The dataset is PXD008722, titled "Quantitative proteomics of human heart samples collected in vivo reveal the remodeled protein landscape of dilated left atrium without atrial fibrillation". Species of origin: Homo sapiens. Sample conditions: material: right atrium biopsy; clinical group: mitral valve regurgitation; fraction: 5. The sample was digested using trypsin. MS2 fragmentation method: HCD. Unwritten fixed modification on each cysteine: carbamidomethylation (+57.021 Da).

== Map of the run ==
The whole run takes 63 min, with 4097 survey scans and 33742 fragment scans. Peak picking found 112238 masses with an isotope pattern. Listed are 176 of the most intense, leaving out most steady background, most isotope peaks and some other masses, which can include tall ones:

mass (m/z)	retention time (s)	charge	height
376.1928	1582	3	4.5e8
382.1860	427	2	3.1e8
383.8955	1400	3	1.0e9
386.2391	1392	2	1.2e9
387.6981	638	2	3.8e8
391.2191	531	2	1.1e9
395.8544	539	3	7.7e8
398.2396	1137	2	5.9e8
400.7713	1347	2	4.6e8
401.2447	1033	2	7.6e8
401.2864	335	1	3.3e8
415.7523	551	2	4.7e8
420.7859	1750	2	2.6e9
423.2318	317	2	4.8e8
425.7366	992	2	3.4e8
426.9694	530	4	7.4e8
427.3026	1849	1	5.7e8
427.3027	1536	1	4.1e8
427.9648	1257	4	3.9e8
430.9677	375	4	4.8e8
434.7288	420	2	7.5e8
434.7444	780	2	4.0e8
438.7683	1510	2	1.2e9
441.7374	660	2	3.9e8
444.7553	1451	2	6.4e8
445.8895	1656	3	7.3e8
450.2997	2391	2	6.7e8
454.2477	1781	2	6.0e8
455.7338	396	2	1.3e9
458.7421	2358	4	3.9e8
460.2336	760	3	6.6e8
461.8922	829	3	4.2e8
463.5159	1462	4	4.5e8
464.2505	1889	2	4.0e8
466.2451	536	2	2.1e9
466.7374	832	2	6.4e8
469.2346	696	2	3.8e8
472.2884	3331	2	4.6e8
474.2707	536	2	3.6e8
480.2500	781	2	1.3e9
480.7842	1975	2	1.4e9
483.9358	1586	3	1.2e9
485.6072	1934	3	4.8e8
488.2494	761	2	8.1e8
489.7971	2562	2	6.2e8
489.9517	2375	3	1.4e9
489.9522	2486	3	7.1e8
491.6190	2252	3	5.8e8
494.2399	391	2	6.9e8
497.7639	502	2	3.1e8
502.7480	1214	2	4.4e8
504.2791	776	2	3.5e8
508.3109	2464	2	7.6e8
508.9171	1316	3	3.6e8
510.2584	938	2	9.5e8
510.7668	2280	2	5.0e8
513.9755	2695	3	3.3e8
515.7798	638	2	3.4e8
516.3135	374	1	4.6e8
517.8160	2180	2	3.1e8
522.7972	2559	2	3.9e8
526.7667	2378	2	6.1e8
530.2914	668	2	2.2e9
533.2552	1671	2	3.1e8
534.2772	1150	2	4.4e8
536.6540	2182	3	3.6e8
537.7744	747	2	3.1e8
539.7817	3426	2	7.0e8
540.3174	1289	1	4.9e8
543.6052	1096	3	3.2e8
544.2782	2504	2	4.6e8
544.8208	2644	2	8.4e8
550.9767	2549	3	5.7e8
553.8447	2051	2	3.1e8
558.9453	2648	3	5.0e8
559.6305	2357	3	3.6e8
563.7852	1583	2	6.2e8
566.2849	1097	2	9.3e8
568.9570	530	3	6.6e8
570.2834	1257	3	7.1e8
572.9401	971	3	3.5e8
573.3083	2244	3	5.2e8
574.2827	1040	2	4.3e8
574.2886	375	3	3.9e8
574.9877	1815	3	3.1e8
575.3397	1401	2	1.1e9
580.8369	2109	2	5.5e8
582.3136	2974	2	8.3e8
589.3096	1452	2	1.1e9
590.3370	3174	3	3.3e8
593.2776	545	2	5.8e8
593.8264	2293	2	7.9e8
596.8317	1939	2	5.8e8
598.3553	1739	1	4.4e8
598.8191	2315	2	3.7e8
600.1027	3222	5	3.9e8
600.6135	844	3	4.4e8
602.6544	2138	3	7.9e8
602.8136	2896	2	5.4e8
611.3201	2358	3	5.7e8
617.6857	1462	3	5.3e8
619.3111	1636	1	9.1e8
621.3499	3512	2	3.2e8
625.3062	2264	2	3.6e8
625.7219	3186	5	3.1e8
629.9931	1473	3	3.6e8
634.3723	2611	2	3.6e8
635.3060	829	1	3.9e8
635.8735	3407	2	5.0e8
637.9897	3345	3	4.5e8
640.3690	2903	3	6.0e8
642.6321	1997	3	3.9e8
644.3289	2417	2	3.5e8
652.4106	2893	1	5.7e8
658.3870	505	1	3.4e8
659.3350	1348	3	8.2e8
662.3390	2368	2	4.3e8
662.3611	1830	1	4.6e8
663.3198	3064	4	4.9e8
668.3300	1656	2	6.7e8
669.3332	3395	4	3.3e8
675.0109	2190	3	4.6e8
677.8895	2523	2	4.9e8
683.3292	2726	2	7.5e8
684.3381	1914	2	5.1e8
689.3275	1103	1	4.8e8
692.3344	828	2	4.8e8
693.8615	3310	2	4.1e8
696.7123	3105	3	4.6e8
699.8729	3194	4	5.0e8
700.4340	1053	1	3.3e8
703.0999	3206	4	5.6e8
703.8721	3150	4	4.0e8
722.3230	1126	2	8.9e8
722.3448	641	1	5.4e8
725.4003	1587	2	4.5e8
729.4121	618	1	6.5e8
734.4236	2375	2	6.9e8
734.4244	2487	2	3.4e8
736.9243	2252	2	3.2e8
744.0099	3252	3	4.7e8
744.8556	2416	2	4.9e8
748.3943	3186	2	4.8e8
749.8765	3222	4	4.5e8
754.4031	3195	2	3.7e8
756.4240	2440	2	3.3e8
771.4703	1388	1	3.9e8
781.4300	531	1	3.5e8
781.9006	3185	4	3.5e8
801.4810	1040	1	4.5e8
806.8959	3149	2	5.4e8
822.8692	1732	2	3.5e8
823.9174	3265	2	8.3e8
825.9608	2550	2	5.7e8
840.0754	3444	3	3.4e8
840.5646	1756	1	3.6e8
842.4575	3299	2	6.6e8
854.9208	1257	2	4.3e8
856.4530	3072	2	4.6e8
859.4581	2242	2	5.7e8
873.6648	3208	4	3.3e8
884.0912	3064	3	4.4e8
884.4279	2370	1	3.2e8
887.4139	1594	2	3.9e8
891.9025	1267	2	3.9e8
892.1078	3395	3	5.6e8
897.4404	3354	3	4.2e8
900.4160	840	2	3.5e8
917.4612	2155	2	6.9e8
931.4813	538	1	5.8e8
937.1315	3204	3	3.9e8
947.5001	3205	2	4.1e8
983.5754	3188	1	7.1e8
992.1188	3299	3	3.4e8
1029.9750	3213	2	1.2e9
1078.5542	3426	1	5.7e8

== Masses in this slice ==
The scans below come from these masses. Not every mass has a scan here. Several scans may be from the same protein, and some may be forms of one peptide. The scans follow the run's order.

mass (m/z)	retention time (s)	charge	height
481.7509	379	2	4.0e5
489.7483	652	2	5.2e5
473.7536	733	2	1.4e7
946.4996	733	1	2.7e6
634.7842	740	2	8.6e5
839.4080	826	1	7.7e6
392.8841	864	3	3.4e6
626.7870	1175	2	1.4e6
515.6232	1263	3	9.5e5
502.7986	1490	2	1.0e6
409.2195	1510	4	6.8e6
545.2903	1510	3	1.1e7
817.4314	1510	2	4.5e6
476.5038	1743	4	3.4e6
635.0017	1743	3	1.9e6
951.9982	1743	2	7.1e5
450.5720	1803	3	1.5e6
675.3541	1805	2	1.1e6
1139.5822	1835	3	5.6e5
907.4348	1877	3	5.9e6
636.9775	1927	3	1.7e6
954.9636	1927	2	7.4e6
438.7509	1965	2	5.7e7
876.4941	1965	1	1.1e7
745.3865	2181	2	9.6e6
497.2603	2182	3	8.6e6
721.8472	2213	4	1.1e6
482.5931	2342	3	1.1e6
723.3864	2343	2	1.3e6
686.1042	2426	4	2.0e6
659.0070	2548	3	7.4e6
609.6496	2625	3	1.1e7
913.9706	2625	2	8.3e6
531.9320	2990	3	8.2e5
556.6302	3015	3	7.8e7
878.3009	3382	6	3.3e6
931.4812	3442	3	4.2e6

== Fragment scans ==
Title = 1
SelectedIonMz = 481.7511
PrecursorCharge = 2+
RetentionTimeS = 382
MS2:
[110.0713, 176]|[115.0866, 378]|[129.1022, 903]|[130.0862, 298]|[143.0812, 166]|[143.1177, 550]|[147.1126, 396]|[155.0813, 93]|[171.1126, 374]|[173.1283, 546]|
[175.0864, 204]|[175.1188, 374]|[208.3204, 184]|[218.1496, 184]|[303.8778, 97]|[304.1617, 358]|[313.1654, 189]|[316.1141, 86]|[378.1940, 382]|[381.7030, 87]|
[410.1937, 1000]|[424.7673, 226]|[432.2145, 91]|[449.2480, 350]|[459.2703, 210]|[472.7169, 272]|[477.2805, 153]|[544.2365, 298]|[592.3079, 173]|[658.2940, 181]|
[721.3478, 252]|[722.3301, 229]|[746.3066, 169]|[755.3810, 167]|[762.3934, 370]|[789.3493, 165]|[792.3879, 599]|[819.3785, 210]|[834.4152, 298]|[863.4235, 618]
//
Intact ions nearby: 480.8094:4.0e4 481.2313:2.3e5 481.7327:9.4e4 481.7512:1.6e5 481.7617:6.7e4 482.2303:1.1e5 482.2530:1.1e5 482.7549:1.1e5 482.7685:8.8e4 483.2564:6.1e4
Sequence: VAAEDW[Oxidation]KK (leaning)
Protein: Immunoglobulin heavy constant alpha 1 (IGHA1, P01876) (or a close relative), if the peptide is right
Labelled peaks: 147.1126 (y1) | 477.2805 (y3) | 592.3079 (y4) | 721.3478 (y5) | 792.3879 (y6) | 863.4235 (y7) | 432.2145 (y7(2+)) | 171.1126 (b2) | 129.1022 (y1-H2O) | 130.0862 (y1-NH3) | 459.2703 (y3-H2O) | 143.1177 (a2) | 316.1141 (internal AED)

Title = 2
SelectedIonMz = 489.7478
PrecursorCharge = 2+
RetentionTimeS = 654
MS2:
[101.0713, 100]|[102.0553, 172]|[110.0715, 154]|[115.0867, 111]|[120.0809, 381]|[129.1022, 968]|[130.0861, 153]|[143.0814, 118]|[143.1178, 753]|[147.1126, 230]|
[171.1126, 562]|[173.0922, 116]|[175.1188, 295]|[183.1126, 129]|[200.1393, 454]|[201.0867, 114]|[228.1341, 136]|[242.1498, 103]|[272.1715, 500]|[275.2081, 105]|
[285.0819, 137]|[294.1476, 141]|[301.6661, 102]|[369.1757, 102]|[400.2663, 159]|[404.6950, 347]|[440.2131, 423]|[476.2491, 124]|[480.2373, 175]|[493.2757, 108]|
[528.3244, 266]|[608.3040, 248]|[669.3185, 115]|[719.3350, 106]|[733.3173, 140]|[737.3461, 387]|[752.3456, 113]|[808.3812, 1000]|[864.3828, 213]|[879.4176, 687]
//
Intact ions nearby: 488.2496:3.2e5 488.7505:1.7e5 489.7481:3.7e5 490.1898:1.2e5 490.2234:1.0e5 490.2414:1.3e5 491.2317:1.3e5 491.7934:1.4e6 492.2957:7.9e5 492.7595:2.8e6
Sequence: VAAEDW[Dioxidation]KK (fairly confident)
Protein: Immunoglobulin heavy constant alpha 1 (IGHA1, P01876) (or a close relative)
Labelled peaks: 147.1126 (y1) | 275.2081 (y2) | 493.2757 (y3) | 608.3040 (y4) | 737.3461 (y5) | 369.1757 (y5(2+)) | 808.3812 (y6) | 404.6950 (y6(2+)) | 879.4176 (y7) | 440.2131 (y7(2+)) | 171.1126 (b2) | 242.1498 (b3) | 129.1022 (y1-H2O) | 130.0861 (y1-NH3) | 476.2491 (y3-NH3) | 719.3350 (y5-H2O) | 143.1178 (a2) | 115.0867 (internal AA-CO) | 143.0814 (internal AA) | 173.0922 (internal AE-CO) | 201.0867 (internal AE) | 102.0553 (imm. E)

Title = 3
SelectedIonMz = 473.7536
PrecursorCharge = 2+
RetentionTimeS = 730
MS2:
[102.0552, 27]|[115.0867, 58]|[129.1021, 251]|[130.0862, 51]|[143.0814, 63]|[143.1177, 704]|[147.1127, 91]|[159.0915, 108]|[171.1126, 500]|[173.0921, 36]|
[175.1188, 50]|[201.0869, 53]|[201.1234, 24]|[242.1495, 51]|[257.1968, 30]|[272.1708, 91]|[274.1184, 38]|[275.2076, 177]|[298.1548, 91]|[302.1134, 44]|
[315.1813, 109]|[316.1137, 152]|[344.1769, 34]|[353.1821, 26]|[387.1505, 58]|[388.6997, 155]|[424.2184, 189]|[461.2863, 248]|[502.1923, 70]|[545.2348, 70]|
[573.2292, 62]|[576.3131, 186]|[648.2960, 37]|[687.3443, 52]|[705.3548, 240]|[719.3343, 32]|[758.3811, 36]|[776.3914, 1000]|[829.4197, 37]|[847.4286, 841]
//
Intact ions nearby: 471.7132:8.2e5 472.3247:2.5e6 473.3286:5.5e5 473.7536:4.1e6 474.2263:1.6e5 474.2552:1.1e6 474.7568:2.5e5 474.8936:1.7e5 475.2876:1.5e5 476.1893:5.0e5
Against scan 2, this peptide measures about 31.99 Da lighter. Recurring here: scan 2's b2, b3, y1 and y2. Shifted by that mass, divided by the ion's charge: scan 2's y3 to 461.2863, y4 to 576.3131, y5 to 705.3548, y5(2+) to 353.1821, y6 to 776.3914.
Sequence: VAAEDWKK (confident)
Protein: Immunoglobulin heavy constant alpha 1 (IGHA1, P01876) (or a close relative)
Labelled peaks: 147.1127 (y1) | 275.2076 (y2) | 461.2863 (y3) | 576.3131 (y4) | 705.3548 (y5) | 353.1821 (y5(2+)) | 776.3914 (y6) | 388.6997 (y6(2+)) | 847.4286 (y7) | 424.2184 (y7(2+)) | 171.1126 (b2) | 242.1495 (b3) | 129.1021 (y1-H2O) | 130.0862 (y1-NH3) | 257.1968 (y2-H2O) | 687.3443 (y5-H2O) | 344.1769 (y5-H2O(2+)) | 758.3811 (y6-H2O) | 829.4197 (y7-H2O) | 143.1177 (a2) | 115.0867 (internal AA-CO) | 143.0814 (internal AA) | 173.0921 (internal AE-CO) | 201.0869 (internal AE) | 274.1184 (internal DW-CO) | 302.1134 (internal DW) | 315.1813 (internal WK) | 316.1137 (internal AED) | 387.1505 (internal AAED) | 502.1923 (internal AEDW) | 102.0552 (imm. E) | 159.0915 (imm. W)

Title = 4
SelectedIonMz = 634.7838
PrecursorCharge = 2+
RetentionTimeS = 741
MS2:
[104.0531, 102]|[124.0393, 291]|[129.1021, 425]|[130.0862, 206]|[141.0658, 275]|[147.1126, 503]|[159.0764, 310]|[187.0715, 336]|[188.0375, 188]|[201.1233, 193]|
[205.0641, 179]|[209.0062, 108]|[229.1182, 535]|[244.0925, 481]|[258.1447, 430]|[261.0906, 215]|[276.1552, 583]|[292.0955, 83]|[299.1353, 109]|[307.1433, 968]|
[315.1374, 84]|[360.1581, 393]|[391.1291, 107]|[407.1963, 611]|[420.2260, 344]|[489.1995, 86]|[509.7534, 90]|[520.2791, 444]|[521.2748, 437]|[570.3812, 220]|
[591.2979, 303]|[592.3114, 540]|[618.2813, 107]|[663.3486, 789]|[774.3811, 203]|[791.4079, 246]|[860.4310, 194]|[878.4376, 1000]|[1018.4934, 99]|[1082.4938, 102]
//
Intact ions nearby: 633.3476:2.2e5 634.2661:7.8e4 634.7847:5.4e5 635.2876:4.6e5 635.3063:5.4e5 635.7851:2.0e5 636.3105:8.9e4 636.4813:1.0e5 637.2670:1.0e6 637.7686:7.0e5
Sequence: GEGM[Oxidation]SQAATICK (confident)
Protein: Fumarylacetoacetase (FAH, P16930)
Labelled peaks: 147.1126 (y1) | 307.1433 (y2) | 420.2260 (y3) | 521.2748 (y4) | 592.3114 (y5) | 663.3486 (y6) | 791.4079 (y7) | 878.4376 (y8) | 1082.4938 (y10) | 187.0715 (b2) | 244.0925 (b3) | 391.1291 (b4) | 129.1021 (y1-H2O) | 130.0862 (y1-NH3) | 774.3811 (y7-NH3) | 860.4310 (y8-H2O) | 1018.4934 (y10-CH4SO) | 159.0764 (a2) | 205.0641 (internal GM[Oxidation]) | 292.0955 (internal GM[Oxidation]S) | 104.0531 (imm. M)

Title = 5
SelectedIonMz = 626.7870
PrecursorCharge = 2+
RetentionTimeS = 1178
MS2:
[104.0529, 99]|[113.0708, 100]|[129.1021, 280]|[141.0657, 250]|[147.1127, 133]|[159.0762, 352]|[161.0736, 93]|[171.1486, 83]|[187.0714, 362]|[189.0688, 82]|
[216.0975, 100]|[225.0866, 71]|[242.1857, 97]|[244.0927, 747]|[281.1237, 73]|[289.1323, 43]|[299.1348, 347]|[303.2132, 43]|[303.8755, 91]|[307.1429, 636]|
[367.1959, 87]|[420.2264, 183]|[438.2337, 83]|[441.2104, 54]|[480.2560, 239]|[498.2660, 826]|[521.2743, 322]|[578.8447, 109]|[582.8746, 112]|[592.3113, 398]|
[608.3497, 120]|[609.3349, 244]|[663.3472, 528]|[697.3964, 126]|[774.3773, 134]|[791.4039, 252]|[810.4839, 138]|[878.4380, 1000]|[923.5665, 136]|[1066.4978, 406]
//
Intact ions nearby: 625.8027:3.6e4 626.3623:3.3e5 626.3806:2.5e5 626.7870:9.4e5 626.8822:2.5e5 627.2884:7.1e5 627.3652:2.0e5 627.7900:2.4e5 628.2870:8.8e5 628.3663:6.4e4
Relative to scan 4, this peptide measures about 15.99 Da lighter. The peaks in common include scan 4's y1, y2, y3, y4, y5, y6, y7 and y8. Shifted by that mass: scan 4's y10 to 1066.4978.
Sequence: GEGMSQAATICK (confident)
Protein: Fumarylacetoacetase (FAH, P16930)
Labelled peaks: 147.1127 (y1) | 307.1429 (y2) | 420.2264 (y3) | 521.2743 (y4) | 592.3113 (y5) | 663.3472 (y6) | 791.4039 (y7) | 878.4380 (y8) | 1066.4978 (y10) | 187.0714 (b2) | 244.0927 (b3) | 129.1021 (y1-H2O) | 289.1323 (y2-H2O) | 774.3773 (y7-NH3) | 159.0762 (a2) | 216.0975 (a3) | 161.0736 (internal GM-CO) | 189.0688 (internal GM) | 104.0529 (imm. M)

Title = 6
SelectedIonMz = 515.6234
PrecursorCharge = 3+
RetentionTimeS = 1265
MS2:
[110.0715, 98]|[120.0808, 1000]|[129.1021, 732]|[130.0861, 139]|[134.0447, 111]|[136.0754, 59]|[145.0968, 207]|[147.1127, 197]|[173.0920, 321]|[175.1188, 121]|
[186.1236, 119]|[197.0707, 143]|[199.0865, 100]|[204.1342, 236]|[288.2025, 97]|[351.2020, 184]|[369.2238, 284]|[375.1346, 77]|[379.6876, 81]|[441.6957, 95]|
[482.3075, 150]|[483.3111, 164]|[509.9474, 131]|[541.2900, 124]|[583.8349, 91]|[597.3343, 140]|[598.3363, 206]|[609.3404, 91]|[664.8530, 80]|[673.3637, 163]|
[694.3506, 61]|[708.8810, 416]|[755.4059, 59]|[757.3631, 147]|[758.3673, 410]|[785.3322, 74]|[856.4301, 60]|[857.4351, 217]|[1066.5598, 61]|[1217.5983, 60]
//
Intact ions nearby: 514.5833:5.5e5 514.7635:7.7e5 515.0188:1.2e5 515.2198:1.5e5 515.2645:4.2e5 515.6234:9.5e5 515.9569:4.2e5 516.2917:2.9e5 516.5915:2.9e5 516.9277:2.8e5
Sequence: KAQVARPGGDTIFGK (confident)
Protein: Adenosine 5'-monophosphoramidase HINT1 (HINT1, P49773)
Labelled peaks: 147.1127 (y1) | 204.1342 (y2) | 351.2020 (y3) | 609.3404 (y12(2+)) | 673.3637 (y13(2+)) | 708.8810 (y14(2+)) | 541.2900 (b11(2+)) | 129.1021 (y1-H2O) | 130.0861 (y1-NH3) | 186.1236 (y2-H2O) | 664.8530 (y13-NH3(2+)) | 509.9474 (parent-NH3(3+)) | 120.0808 (imm. F)

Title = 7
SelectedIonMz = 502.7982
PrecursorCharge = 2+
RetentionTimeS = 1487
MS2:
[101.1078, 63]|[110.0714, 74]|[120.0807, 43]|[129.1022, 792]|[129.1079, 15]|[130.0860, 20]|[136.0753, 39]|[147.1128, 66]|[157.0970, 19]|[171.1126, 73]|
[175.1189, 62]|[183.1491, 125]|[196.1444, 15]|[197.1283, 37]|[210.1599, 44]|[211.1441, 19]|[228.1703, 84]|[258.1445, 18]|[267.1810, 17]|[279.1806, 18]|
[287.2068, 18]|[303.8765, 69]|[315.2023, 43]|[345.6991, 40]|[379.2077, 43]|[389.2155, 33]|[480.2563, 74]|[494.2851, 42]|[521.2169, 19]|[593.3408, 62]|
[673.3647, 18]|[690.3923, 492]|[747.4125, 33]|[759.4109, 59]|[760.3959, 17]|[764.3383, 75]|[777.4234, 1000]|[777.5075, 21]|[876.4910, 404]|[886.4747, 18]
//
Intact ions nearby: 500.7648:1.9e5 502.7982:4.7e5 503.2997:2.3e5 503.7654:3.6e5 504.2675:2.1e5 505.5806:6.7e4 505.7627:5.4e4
Sequence: KVSPLTFGR (confident)
Protein: Caveolae-associated protein 2 (CAVIN2, O95810)
Labelled peaks: 175.1189 (y1) | 379.2077 (y3) | 480.2563 (y4) | 593.3408 (y5) | 690.3923 (y6) | 345.6991 (y6(2+)) | 777.4234 (y7) | 389.2155 (y7(2+)) | 876.4910 (y8) | 228.1703 (b2) | 315.2023 (b3) | 673.3647 (y6-NH3) | 759.4109 (y7-H2O) | 760.3959 (y7-NH3) | 210.1599 (b2-H2O) | 211.1441 (b2-NH3) | 101.1078 (a1) | 287.2068 (a3) | 494.2851 (parent-NH3(2+)) | 120.0807 (imm. F)

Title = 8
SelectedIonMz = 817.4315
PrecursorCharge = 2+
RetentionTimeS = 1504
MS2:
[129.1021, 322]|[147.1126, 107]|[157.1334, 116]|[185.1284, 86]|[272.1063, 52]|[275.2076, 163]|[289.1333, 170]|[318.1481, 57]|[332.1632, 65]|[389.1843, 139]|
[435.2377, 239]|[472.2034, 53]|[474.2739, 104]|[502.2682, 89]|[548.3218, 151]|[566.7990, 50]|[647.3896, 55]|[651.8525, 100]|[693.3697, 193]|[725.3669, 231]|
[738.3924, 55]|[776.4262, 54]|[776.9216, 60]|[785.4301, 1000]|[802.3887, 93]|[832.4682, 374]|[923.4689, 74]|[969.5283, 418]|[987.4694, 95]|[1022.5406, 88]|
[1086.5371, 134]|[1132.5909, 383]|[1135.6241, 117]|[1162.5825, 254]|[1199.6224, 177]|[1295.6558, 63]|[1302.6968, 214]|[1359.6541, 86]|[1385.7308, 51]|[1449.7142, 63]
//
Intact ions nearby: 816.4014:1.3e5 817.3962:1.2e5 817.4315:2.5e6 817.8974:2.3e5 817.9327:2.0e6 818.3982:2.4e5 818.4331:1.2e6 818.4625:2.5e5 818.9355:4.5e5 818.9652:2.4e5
Sequence: ALM[Oxidation]GLYHGQVLCKK (confident)
Protein: Trifunctional enzyme subunit alpha, mitochondrial (HADHA, P40939)
Labelled peaks: 147.1126 (y1) | 275.2076 (y2) | 435.2377 (y3) | 548.3218 (y4) | 647.3896 (y5) | 832.4682 (y7) | 969.5283 (y8) | 1132.5909 (y9) | 566.7990 (y9(2+)) | 1302.6968 (y11) | 651.8525 (y11(2+)) | 725.3669 (y12(2+)) | 185.1284 (b2) | 332.1632 (b3) | 389.1843 (b4) | 502.2682 (b5) | 802.3887 (b7) | 987.4694 (b9) | 1086.5371 (b10) | 1199.6224 (b11) | 1359.6541 (b12) | 129.1021 (y1-H2O) | 1385.7308 (y12-CH4SO) | 693.3697 (y12-CH4SO(2+)) | 738.3924 (b7-CH4SO) | 923.4689 (b9-CH4SO) | 1022.5406 (b10-CH4SO) | 1135.6241 (b11-CH4SO) | 1295.6558 (b12-CH4SO) | 157.1334 (a2) | 474.2739 (a5) | 785.4301 (parent-CH4SO(2+)) | 289.1333 (internal CK) | 318.1481 (internal LM[Oxidation]G)

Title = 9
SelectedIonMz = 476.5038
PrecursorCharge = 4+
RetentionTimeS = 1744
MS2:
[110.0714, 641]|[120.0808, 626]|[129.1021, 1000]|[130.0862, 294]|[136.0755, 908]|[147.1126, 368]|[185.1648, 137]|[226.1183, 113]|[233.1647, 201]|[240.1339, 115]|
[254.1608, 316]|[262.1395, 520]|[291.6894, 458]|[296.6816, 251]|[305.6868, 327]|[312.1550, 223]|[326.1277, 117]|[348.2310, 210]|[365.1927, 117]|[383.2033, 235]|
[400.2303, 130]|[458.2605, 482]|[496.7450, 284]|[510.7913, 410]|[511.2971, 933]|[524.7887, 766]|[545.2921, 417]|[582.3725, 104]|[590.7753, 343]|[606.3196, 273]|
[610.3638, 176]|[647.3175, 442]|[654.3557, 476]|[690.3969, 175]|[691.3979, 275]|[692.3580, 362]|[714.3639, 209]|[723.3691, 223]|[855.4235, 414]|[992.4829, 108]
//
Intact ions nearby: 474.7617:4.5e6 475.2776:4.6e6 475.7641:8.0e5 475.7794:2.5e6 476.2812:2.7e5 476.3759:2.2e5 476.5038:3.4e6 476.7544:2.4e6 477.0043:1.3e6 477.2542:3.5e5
Sequence: RPEKVIGMHYFSPVDK (confident)
Protein: Trifunctional enzyme subunit alpha, mitochondrial (HADHA, P40939)
Labelled peaks: 147.1126 (y1) | 262.1395 (y2) | 458.2605 (y4) | 545.2921 (y5) | 692.3580 (y6) | 855.4235 (y7) | 992.4829 (y8) | 496.7450 (y8(2+)) | 590.7753 (y10(2+)) | 647.3175 (y11(2+)) | 254.1608 (b2) | 383.2033 (b3) | 511.2971 (b4) | 610.3638 (b5) | 305.6868 (b5(2+)) | 524.7887 (b9(2+)) | 606.3196 (b10(2+)) | 723.3691 (b12(2+)) | 129.1021 (y1-H2O) | 130.0862 (y1-NH3) | 365.1927 (b3-H2O) | 296.6816 (b5-H2O(2+)) | 714.3639 (b12-H2O(2+)) | 582.3725 (a5) | 312.1550 (internal PVD) | 326.1277 (internal GMH) | 110.0714 (imm. H) | 120.0808 (imm. F) | 136.0755 (imm. Y)

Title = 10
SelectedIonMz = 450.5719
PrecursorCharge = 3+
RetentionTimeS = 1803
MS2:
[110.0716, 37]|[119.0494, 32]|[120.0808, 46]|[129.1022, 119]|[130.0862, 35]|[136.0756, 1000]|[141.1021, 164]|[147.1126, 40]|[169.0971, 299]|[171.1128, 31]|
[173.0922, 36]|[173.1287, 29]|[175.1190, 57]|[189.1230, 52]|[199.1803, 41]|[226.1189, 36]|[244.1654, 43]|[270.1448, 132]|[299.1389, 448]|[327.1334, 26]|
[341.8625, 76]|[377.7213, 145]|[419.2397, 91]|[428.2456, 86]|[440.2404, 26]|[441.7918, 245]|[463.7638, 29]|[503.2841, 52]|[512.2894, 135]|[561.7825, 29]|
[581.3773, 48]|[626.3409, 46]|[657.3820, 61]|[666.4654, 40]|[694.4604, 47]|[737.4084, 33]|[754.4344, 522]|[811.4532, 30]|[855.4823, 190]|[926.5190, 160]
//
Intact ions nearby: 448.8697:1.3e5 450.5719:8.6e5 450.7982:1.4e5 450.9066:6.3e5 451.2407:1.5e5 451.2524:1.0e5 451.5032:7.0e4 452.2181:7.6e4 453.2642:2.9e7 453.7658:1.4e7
Sequence: YYPATPWRAPK (confident)
Protein: Voltage-dependent calcium channel subunit alpha-2/delta-2 (CACNA2D2, Q9NY47)
Labelled peaks: 147.1126 (y1) | 244.1654 (y2) | 657.3820 (y5) | 754.4344 (y6) | 377.7213 (y6(2+)) | 855.4823 (y7) | 428.2456 (y7(2+)) | 926.5190 (y8) | 463.7638 (y8(2+)) | 512.2894 (y9(2+)) | 341.8625 (y9(3+)) | 327.1334 (b2) | 129.1022 (y1-H2O) | 130.0862 (y1-NH3) | 737.4084 (y6-NH3) | 419.2397 (y7-H2O(2+)) | 503.2841 (y9-H2O(2+)) | 299.1389 (a2) | 141.1021 (internal PA-CO) | 169.0971 (internal PA) | 173.0922 (internal AT) | 270.1448 (internal PAT) | 440.2404 (internal PWR) | 136.0756 (imm. Y)

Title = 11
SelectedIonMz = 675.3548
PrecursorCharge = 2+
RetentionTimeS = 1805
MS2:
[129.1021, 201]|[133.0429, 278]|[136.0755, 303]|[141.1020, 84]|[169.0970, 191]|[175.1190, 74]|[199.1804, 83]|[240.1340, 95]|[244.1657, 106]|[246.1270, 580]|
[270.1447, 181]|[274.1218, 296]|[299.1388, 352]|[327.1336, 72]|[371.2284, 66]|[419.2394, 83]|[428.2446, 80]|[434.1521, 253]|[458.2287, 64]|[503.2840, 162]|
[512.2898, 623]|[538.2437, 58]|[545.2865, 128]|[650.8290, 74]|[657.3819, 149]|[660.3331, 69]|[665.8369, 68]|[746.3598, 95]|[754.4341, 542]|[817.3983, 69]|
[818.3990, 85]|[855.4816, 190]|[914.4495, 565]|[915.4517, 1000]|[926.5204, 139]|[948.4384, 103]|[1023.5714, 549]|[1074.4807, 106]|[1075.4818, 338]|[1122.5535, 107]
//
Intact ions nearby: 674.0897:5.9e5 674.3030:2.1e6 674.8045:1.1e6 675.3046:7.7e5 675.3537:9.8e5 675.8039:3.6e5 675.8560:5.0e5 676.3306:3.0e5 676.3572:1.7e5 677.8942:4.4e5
The same neutral mass as scan 10, at another charge and at about the same time. Shared peaks include that scan's b2, y2, y5, y6, y7, y7(2+), y8 and y9(2+).
Sequence: YYPATPWRAPK (confident)
Protein: Voltage-dependent calcium channel subunit alpha-2/delta-2 (CACNA2D2, Q9NY47)
Labelled peaks: 244.1657 (y2) | 657.3819 (y5) | 754.4341 (y6) | 855.4816 (y7) | 428.2446 (y7(2+)) | 926.5204 (y8) | 1023.5714 (y9) | 512.2898 (y9(2+)) | 327.1336 (b2) | 129.1021 (y1-H2O) | 419.2394 (y7-H2O(2+)) | 503.2840 (y9-H2O(2+)) | 299.1388 (a2) | 270.1447 (internal PAT) | 136.0755 (imm. Y)
Likely interfering peptide: CLCPASNPLCR, charge 2, m/z 674.30; its peaks: 175.1190 (y1) | 274.1218 (b2) | 434.1521 (b3) | 545.2865 (y4) | 746.3598 (y6) | 817.3983 (y7) | 914.4495 (y8) | 1074.4807 (y9)

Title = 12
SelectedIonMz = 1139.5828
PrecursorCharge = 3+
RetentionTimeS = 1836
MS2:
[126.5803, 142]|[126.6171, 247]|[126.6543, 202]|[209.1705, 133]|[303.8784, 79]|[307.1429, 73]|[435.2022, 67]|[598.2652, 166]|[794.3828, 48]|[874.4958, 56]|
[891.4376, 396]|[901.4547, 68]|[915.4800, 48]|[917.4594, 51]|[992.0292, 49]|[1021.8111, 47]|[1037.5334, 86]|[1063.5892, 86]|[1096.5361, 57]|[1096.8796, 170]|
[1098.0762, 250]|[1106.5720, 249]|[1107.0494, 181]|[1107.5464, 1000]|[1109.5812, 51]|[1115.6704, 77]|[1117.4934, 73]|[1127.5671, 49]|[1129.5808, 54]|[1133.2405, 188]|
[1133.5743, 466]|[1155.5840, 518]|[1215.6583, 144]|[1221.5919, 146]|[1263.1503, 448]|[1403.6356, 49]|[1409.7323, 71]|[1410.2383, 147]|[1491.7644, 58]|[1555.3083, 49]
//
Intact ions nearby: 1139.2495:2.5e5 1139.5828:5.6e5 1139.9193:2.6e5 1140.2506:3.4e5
Sequence: ASSVVVSGTPIRRPMGQMKPDDSKPPVYGACK at M+1 (fairly confident)
Protein: Fumarylacetoacetase (FAH, P16930)
Labelled peaks: 307.1429 (y2) | 435.2022 (y4) | 598.2652 (y5) | 794.3828 (y7) | 891.4376 (y8) | 1106.5720 (y10) | 1221.5919 (y11) | 992.0292 (b19(2+)) | 1098.0762 (b21(2+)) | 1155.5840 (b22(2+)) | 1263.1503 (b24(2+)) | 1409.7323 (b27(2+)) | 1555.3083 (b30(2+)) | 1133.2405 (parent-H2O(3+)) | 1133.5743 (parent-NH3(3+)) | 1410.2383 (b27(2+)+i)

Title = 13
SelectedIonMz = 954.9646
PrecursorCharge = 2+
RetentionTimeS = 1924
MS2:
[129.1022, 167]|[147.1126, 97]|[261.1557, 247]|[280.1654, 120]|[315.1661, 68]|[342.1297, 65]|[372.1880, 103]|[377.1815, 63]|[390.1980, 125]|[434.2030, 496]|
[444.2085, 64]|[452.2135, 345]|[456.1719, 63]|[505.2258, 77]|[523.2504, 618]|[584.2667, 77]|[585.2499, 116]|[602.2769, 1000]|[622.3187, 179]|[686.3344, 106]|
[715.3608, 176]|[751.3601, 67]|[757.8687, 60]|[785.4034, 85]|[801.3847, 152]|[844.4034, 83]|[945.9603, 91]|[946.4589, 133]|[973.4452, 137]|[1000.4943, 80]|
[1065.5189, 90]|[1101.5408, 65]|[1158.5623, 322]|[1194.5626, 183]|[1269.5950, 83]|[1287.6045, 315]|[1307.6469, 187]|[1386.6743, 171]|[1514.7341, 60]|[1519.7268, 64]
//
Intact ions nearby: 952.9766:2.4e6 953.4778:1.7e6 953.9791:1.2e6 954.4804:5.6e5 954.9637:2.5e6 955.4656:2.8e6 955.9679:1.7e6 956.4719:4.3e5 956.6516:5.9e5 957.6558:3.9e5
Sequence: [Gln->pyro-Glu]-QPVSGAVEGKEELPDENK (confident)
Protein: Caveolae-associated protein 2 (CAVIN2, O95810)
Labelled peaks: 147.1126 (y1) | 261.1557 (y2) | 390.1980 (y3) | 505.2258 (y4) | 602.2769 (y5) | 715.3608 (y6) | 844.4034 (y7) | 973.4452 (y8) | 1101.5408 (y9) | 1158.5623 (y10) | 1287.6045 (y11) | 1386.6743 (y12) | 1514.7341 (y14) | 757.8687 (y14(2+)) | 801.3847 (y15(2+)) | 452.2135 (b5) | 523.2504 (b6) | 622.3187 (b7) | 751.3601 (b8) | 1065.5189 (b11) | 1194.5626 (b12) | 1307.6469 (b13) | 1519.7268 (b15) | 129.1022 (y1-H2O) | 372.1880 (y3-H2O) | 584.2667 (y5-H2O) | 585.2499 (y5-NH3) | 1269.5950 (y11-H2O) | 377.1815 (b4-H2O) | 434.2030 (b5-H2O) | 280.1654 (a3) | 945.9603 (parent-H2O(2+)) | 315.1661 (internal EGK) | 342.1297 (internal PDE) | 444.2085 (internal EGKE) | 456.1719 (internal PDEN) | 946.4589 (parent-H2O(2+)+i)

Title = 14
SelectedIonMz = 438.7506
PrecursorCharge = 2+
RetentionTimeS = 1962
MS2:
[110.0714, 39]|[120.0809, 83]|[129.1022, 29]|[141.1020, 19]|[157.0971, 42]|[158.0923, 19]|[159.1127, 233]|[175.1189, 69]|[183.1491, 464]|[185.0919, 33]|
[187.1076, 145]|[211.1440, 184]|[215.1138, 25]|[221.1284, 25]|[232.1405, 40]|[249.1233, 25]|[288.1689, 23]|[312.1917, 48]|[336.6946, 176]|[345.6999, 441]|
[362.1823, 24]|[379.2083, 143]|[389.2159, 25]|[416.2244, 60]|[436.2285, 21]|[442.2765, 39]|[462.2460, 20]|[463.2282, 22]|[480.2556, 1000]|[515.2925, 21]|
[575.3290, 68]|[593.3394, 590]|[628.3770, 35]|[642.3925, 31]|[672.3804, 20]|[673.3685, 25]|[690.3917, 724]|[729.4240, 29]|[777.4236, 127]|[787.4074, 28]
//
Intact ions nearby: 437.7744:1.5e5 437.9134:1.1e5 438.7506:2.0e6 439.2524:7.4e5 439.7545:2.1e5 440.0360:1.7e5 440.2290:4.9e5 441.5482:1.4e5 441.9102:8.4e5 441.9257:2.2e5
Relative to scan 7, the neutral mass is about 128.10 Da lighter. The peaks in common include scan 7's y1, y3, y4, y5, y6, y6(2+), y7 and y7(2+). Moved by the same mass: that scan's b3 to 187.1076 (b2 here).
Sequence: VSPLTFGR (confident)
Protein: Caveolae-associated protein 2 (CAVIN2, O95810)
Labelled peaks: 175.1189 (y1) | 232.1405 (y2) | 379.2083 (y3) | 480.2556 (y4) | 593.3394 (y5) | 690.3917 (y6) | 345.6999 (y6(2+)) | 777.4236 (y7) | 389.2159 (y7(2+)) | 187.1076 (b2) | 158.0923 (y1-NH3) | 215.1138 (y2-NH3) | 362.1823 (y3-NH3) | 462.2460 (y4-H2O) | 463.2282 (y4-NH3) | 575.3290 (y5-H2O) | 288.1689 (y5-H2O(2+)) | 672.3804 (y6-H2O) | 673.3685 (y6-NH3) | 336.6946 (y6-H2O(2+)) | 159.1127 (a2) | 157.0971 (internal SP-CO) | 183.1491 (internal PL-CO) | 185.0919 (internal SP) | 211.1440 (internal PL) | 221.1284 (internal TF-CO) | 249.1233 (internal TF) | 312.1917 (internal PLT) | 120.0809 (imm. F)

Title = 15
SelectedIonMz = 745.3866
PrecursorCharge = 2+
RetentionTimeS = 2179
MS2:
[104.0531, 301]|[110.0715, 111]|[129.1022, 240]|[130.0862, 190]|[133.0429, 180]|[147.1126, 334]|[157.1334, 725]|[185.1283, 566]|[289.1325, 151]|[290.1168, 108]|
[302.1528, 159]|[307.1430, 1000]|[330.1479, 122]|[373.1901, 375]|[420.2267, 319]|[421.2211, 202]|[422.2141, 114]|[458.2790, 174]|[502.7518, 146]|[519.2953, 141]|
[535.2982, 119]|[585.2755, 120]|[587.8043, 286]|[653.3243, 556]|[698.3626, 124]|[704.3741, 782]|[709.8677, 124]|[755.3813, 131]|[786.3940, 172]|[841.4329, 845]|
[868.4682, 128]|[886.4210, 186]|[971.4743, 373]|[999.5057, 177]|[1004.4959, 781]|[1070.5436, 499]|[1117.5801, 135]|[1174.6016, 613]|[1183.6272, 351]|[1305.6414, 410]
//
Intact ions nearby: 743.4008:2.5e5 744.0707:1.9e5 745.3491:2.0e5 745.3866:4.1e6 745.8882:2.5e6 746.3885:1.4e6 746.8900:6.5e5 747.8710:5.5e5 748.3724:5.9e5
Relative to scan 8, this peptide measures about 144.09 Da lighter. The peaks in common include that scan's b2 and y1. Moved by the same mass, divided by the ion's charge: scan 8's y12(2+) to 653.3243 (y11(2+) here).
Sequence: ALMGLYHGQVLCK (confident)
Protein: Trifunctional enzyme subunit alpha, mitochondrial (HADHA, P40939)
Labelled peaks: 147.1126 (y1) | 307.1430 (y2) | 420.2267 (y3) | 519.2953 (y4) | 704.3741 (y6) | 841.4329 (y7) | 421.2211 (y7(2+)) | 1004.4959 (y8) | 502.7518 (y8(2+)) | 1117.5801 (y9) | 1174.6016 (y10) | 587.8043 (y10(2+)) | 1305.6414 (y11) | 653.3243 (y11(2+)) | 709.8677 (y12(2+)) | 185.1283 (b2) | 373.1901 (b4) | 786.3940 (b7) | 422.2141 (b8(2+)) | 971.4743 (b9) | 1070.5436 (b10) | 1183.6272 (b11) | 129.1022 (y1-H2O) | 130.0862 (y1-NH3) | 289.1325 (y2-H2O) | 290.1168 (y2-NH3) | 157.1334 (a2) | 302.1528 (internal LMG) | 104.0531 (imm. M) | 110.0715 (imm. H) | 133.0429 (imm. C(cam))

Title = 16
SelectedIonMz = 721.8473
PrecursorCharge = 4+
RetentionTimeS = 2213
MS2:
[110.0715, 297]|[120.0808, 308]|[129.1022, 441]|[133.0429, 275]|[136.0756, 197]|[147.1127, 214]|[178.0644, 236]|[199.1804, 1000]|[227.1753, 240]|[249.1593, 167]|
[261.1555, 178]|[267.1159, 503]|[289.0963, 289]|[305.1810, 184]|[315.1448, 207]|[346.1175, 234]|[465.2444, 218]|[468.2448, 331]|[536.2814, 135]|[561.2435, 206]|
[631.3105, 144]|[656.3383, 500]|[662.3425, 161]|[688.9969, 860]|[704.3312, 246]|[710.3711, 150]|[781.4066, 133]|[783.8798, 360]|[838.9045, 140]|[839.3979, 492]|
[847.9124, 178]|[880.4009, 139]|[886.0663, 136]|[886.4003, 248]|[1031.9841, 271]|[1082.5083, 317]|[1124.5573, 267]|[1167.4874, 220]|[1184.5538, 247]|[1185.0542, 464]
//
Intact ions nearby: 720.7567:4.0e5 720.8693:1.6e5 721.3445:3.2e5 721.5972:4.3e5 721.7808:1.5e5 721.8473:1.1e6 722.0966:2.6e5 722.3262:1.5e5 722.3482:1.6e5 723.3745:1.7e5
Sequence: none found

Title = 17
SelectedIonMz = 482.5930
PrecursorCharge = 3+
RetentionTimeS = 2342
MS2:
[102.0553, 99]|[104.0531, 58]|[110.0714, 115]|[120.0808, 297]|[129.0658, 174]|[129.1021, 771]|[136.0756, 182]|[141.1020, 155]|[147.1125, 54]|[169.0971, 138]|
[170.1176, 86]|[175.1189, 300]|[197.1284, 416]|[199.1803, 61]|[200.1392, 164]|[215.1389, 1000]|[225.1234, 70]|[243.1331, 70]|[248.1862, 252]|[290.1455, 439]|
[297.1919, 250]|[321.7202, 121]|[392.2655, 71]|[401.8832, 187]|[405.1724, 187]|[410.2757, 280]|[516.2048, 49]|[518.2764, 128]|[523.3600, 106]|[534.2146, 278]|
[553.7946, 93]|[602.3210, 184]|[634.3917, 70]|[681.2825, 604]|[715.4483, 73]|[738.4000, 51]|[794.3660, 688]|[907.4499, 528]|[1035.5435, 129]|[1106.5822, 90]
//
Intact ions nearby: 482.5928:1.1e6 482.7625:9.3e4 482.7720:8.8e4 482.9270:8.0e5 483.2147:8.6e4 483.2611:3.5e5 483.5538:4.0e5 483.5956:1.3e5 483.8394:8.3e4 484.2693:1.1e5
Sequence: EIPAKIIFEDDR (confident)
Protein: Adenosine 5'-monophosphoramidase HINT1 (HINT1, P49773)
Labelled peaks: 175.1189 (y1) | 290.1455 (y2) | 405.1724 (y3) | 534.2146 (y4) | 681.2825 (y5) | 794.3660 (y6) | 907.4499 (y7) | 1035.5435 (y8) | 518.2764 (y8(2+)) | 1106.5822 (y9) | 553.7946 (y9(2+)) | 602.3210 (y10(2+)) | 401.8832 (y10(3+)) | 243.1331 (b2) | 516.2048 (y4-H2O) | 225.1234 (b2-H2O) | 634.3917 (b6-H2O) | 102.0553 (a1) | 215.1389 (a2) | 141.1020 (internal PA-CO) | 169.0971 (internal PA) | 200.1392 (internal AK) | 297.1919 (internal PAK) | 410.2757 (internal IPAK) | 523.3600 (internal PAKII) | 120.0808 (imm. F)

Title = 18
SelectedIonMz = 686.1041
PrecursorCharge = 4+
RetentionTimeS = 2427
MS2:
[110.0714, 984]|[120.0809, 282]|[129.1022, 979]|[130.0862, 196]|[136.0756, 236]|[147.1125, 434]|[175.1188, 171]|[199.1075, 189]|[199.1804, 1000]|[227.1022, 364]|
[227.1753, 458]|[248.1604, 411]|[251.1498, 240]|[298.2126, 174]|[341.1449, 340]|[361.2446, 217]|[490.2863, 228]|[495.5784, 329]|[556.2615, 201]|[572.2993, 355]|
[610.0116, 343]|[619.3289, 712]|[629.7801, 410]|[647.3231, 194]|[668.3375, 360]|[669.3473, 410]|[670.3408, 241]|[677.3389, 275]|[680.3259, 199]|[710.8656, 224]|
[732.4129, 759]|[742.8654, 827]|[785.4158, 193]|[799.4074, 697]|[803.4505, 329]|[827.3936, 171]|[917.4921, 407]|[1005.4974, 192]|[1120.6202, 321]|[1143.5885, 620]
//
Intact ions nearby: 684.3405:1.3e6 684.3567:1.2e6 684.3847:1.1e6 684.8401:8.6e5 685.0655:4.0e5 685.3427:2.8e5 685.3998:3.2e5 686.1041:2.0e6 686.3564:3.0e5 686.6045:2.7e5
Sequence: LLAAHCIVGHQHM[Oxidation]IPENALEEITK at M+1 (fairly confident)
Protein: Nuclear receptor-binding protein (NRBP1, Q9UHY1)
Labelled peaks: 147.1125 (y1) | 248.1604 (y2) | 361.2446 (y3) | 490.2863 (y4) | 619.3289 (y5) | 732.4129 (y6) | 803.4505 (y7) | 917.4921 (y8) | 1143.5885 (y10) | 572.2993 (y10(2+)) | 227.1753 (b2) | 298.2126 (b3) | 669.3473 (b12(2+)) | 742.8654 (b13(2+)) | 495.5784 (b13(3+)) | 799.4074 (b14(2+)) | 129.1022 (y1-H2O) | 130.0862 (y1-NH3) | 199.1804 (a2) | 199.1075 (internal PE-CO) | 227.1022 (internal PE) | 341.1449 (internal PEN) | 110.0714 (imm. H)

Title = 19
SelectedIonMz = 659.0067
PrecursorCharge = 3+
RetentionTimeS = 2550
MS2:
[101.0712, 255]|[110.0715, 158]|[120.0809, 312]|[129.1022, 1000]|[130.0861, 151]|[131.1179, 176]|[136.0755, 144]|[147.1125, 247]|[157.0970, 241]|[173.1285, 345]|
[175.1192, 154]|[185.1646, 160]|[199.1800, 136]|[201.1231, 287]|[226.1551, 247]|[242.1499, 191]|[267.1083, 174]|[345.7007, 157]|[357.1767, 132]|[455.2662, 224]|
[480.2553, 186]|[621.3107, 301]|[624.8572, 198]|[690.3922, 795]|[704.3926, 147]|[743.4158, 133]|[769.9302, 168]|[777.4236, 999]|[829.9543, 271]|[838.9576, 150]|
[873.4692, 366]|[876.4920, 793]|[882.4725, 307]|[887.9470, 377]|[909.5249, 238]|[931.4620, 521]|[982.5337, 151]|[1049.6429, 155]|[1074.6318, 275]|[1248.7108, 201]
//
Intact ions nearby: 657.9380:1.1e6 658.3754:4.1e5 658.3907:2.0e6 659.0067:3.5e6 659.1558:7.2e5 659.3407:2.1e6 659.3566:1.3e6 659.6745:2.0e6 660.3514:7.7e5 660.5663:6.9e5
Compared with scan 7, the neutral mass is about 970.42 Da heavier. Recurring here: scan 7's y1, y4, y6, y6(2+), y7 and y8.
Sequence: ISSGKSS[Phospho]PFKVSPLTFGR (tentative); else ISSGKS[Phospho]SPFKVSPLTFGR (doubtful); else ISS[Phospho]GKSSPFKVSPLTFGR (doubtful)
These differ only in where the modification sits.
Protein: Caveolae-associated protein 2 (CAVIN2, O95810)
Labelled peaks, taking the likeliest candidate: 175.1192 (y1) | 480.2553 (y4) | 690.3922 (y6) | 345.7007 (y6(2+)) | 777.4236 (y7) | 876.4920 (y8) | 1248.7108 (y11) | 624.8572 (y11(2+)) | 887.9470 (y16(2+)) | 931.4620 (y17(2+)) | 621.3107 (y17(3+)) | 201.1231 (b2) | 838.9576 (y16-H3PO4(2+)) | 882.4725 (y17-H3PO4(2+)) | 173.1285 (a2) | 120.0809 (imm. F)

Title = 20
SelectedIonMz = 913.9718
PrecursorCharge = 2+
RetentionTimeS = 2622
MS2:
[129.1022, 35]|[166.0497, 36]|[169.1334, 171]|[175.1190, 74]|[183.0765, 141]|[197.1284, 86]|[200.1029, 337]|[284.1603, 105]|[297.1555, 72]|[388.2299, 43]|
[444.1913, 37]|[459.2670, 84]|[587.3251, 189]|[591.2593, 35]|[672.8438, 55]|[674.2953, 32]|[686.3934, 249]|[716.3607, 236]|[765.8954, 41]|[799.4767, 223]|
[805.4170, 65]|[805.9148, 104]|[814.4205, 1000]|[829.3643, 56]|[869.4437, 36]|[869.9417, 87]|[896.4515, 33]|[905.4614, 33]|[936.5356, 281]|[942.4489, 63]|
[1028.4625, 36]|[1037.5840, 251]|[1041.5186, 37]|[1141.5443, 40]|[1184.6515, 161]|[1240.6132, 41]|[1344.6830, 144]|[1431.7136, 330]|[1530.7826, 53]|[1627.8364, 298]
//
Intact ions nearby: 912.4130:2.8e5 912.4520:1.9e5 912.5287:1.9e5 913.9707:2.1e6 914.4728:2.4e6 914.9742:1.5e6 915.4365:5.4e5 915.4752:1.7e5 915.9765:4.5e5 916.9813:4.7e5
Sequence: AQPVSCFTHLVQANVR (confident)
Protein: Voltage-dependent calcium channel subunit alpha-2/delta-2 (CACNA2D2, Q9NY47)
Labelled peaks: 175.1190 (y1) | 388.2299 (y3) | 459.2670 (y4) | 587.3251 (y5) | 686.3934 (y6) | 799.4767 (y7) | 936.5356 (y8) | 1037.5840 (y9) | 1184.6515 (y10) | 1344.6830 (y11) | 672.8438 (y11(2+)) | 1431.7136 (y12) | 716.3607 (y12(2+)) | 1530.7826 (y13) | 765.8954 (y13(2+)) | 1627.8364 (y14) | 814.4205 (y14(2+)) | 200.1029 (b2) | 297.1555 (b3) | 1028.4625 (b9) | 1141.5443 (b10) | 1240.6132 (b11) | 805.4170 (y14-H2O(2+)) | 805.9148 (y14-NH3(2+)) | 869.4437 (y15-H2O(2+)) | 869.9417 (y15-NH3(2+)) | 183.0765 (b2-NH3) | 905.4614 (parent-NH3(2+)) | 169.1334 (internal PV-CO) | 197.1284 (internal PV) | 284.1603 (internal PVS) | 444.1913 (internal PVSC) | 591.2593 (internal PVSCF)

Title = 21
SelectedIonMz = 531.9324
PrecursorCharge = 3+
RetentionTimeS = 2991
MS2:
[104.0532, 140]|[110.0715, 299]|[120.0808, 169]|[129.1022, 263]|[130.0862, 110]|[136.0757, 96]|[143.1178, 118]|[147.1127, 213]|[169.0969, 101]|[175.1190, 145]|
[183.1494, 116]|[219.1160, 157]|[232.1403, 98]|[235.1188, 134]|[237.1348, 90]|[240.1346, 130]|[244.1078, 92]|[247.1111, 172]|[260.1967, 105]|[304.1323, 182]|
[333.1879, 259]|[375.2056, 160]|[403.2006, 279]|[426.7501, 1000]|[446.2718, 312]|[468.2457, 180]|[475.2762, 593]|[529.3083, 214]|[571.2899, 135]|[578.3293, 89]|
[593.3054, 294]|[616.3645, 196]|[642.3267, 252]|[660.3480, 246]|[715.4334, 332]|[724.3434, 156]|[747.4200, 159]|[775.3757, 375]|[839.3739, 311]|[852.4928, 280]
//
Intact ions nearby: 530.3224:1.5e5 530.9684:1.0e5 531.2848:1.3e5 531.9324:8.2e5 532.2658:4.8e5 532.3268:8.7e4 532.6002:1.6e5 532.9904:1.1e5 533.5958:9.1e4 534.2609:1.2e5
Sequence: M[Oxidation]VGVPAALDMM[Oxidation]LTGR (fairly confident)
Protein: Trifunctional enzyme subunit alpha, mitochondrial (HADHA, P40939)
Labelled peaks: 175.1190 (y1) | 232.1403 (y2) | 333.1879 (y3) | 446.2718 (y4) | 593.3054 (y5) | 724.3434 (y6) | 839.3739 (y7) | 247.1111 (b2) | 304.1323 (b3) | 403.2006 (b4) | 571.2899 (b6) | 642.3267 (b7) | 529.3083 (y5-CH4SO) | 660.3480 (y6-CH4SO) | 775.3757 (y7-CH4SO) | 240.1346 (b3-CH4SO) | 578.3293 (b7-CH4SO) | 219.1160 (a2) | 375.2056 (a4) | 468.2457 (internal PAALD) | 104.0532 (imm. M)

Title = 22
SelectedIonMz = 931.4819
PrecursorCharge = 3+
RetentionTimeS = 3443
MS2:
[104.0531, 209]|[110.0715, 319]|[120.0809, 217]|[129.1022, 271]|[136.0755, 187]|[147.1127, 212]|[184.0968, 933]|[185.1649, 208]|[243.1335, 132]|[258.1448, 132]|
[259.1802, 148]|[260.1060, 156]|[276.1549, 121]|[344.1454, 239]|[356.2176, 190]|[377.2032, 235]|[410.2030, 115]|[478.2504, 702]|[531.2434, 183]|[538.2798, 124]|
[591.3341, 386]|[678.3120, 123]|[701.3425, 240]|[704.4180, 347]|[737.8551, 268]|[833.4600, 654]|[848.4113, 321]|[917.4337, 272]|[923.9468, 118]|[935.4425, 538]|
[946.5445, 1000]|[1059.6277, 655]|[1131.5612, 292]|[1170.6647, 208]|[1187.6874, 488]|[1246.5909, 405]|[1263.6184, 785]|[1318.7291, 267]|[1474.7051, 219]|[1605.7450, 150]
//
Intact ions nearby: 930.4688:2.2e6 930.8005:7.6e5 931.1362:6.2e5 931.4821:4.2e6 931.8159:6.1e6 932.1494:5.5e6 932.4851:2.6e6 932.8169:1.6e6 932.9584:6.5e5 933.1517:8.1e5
Sequence: VIGMHYFSPVDK[Succinyl]MQLLEIITTEK (fairly confident)
Protein: Trifunctional enzyme subunit alpha, mitochondrial (HADHA, P40939)
Labelled peaks: 147.1127 (y1) | 276.1549 (y2) | 377.2032 (y3) | 478.2504 (y4) | 591.3341 (y5) | 704.4180 (y6) | 833.4600 (y7) | 946.5445 (y8) | 1059.6277 (y9) | 1187.6874 (y10) | 1318.7291 (y11) | 538.2798 (b5) | 701.3425 (b6) | 848.4113 (b7) | 935.4425 (b8) | 1131.5612 (b10) | 1246.5909 (b11) | 1474.7051 (b12) | 737.8551 (b12(2+)) | 1605.7450 (b13) | 923.9468 (b15(2+)) | 129.1022 (y1-H2O) | 258.1448 (y2-H2O) | 1170.6647 (y10-NH3) | 917.4337 (b8-H2O) | 185.1649 (a2) | 243.1335 (internal LE) | 260.1060 (internal MQ) | 344.1454 (internal DK[Succinyl]) | 356.2176 (internal LLE) | 104.0531 (imm. M) | 110.0715 (imm. H) | 120.0809 (imm. F) | 136.0755 (imm. Y)

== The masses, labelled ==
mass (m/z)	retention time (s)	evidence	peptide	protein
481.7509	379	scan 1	VAAEDW[Oxidation]KK (uncertain)	IGHA1 (or a close relative), if the peptide is right
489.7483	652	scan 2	VAAEDW[Dioxidation]KK	IGHA1 (or a close relative)
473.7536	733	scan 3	VAAEDWKK	IGHA1 (or a close relative)
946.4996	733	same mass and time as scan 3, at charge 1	VAAEDWKK	IGHA1 (or a close relative)
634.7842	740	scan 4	GEGM[Oxidation]SQAATICK	FAH
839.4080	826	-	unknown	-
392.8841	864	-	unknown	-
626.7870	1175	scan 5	GEGMSQAATICK	FAH
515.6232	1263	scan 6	KAQVARPGGDTIFGK	HINT1
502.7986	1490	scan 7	KVSPLTFGR	CAVIN2
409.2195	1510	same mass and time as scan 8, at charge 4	ALM[Oxidation]GLYHGQVLCKK	HADHA
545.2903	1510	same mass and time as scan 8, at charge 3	ALM[Oxidation]GLYHGQVLCKK	HADHA
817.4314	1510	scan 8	ALM[Oxidation]GLYHGQVLCKK	HADHA
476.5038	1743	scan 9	RPEKVIGMHYFSPVDK	HADHA
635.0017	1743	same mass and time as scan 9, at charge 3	RPEKVIGMHYFSPVDK	HADHA
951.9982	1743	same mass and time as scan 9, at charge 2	RPEKVIGMHYFSPVDK	HADHA
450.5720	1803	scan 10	YYPATPWRAPK	CACNA2D2
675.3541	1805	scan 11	YYPATPWRAPK	CACNA2D2
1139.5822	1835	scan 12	ASSVVVSGTPIRRPMGQMKPDDSKPPVYGACK at M+1	FAH
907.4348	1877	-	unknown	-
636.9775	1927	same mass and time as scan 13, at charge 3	[Gln->pyro-Glu]-QPVSGAVEGKEELPDENK	CAVIN2
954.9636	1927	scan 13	[Gln->pyro-Glu]-QPVSGAVEGKEELPDENK	CAVIN2
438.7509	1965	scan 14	VSPLTFGR	CAVIN2
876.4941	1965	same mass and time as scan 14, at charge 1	VSPLTFGR	CAVIN2
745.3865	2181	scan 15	ALMGLYHGQVLCK	HADHA
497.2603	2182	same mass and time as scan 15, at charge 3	ALMGLYHGQVLCK	HADHA
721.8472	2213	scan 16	unknown	-
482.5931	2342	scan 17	EIPAKIIFEDDR	HINT1
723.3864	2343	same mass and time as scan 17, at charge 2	EIPAKIIFEDDR	HINT1
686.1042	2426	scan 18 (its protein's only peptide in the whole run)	LLAAHCIVGHQHM[Oxidation]IPENALEEITK at M+1	NRBP1 (rests on one peptide)
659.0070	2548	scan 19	ISSGKSS[Phospho]PFKVSPLTFGR (site uncertain)	CAVIN2
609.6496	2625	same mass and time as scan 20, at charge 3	AQPVSCFTHLVQANVR	CACNA2D2
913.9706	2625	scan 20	AQPVSCFTHLVQANVR	CACNA2D2
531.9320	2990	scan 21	M[Oxidation]VGVPAALDMM[Oxidation]LTGR	HADHA
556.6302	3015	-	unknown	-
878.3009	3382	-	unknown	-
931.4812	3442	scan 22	VIGMHYFSPVDK[Succinyl]MQLLEIITTEK	HADHA

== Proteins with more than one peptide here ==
- Scans 4, 5 and 12: 2 peptides of Fumarylacetoacetase (FAH, P16930). These scans cover residues 163-194 and 305-316 of its 419 residues.
- Scans 6 and 17: 2 peptides of Adenosine 5'-monophosphoramidase HINT1 (HINT1, P49773). These scans cover residues 7-21 and 26-37 of its 126 residues.
- Scans 7, 13, 14 and 19: 4 peptides of Caveolae-associated protein 2 (CAVIN2, O95810). These scans cover residues 174-191 and 282-299 of its 425 residues.
- Scans 8, 9, 15, 21 and 22: 5 peptides of Trifunctional enzyme subunit alpha, mitochondrial (HADHA, P40939). These scans cover residues 191-205, 338-351 and 490-516 of its 763 residues.
- Scans 10, 11 and 20: 2 peptides of Voltage-dependent calcium channel subunit alpha-2/delta-2 (CACNA2D2, Q9NY47). These scans cover residues 259-269 and 336-351 of its 1150 residues.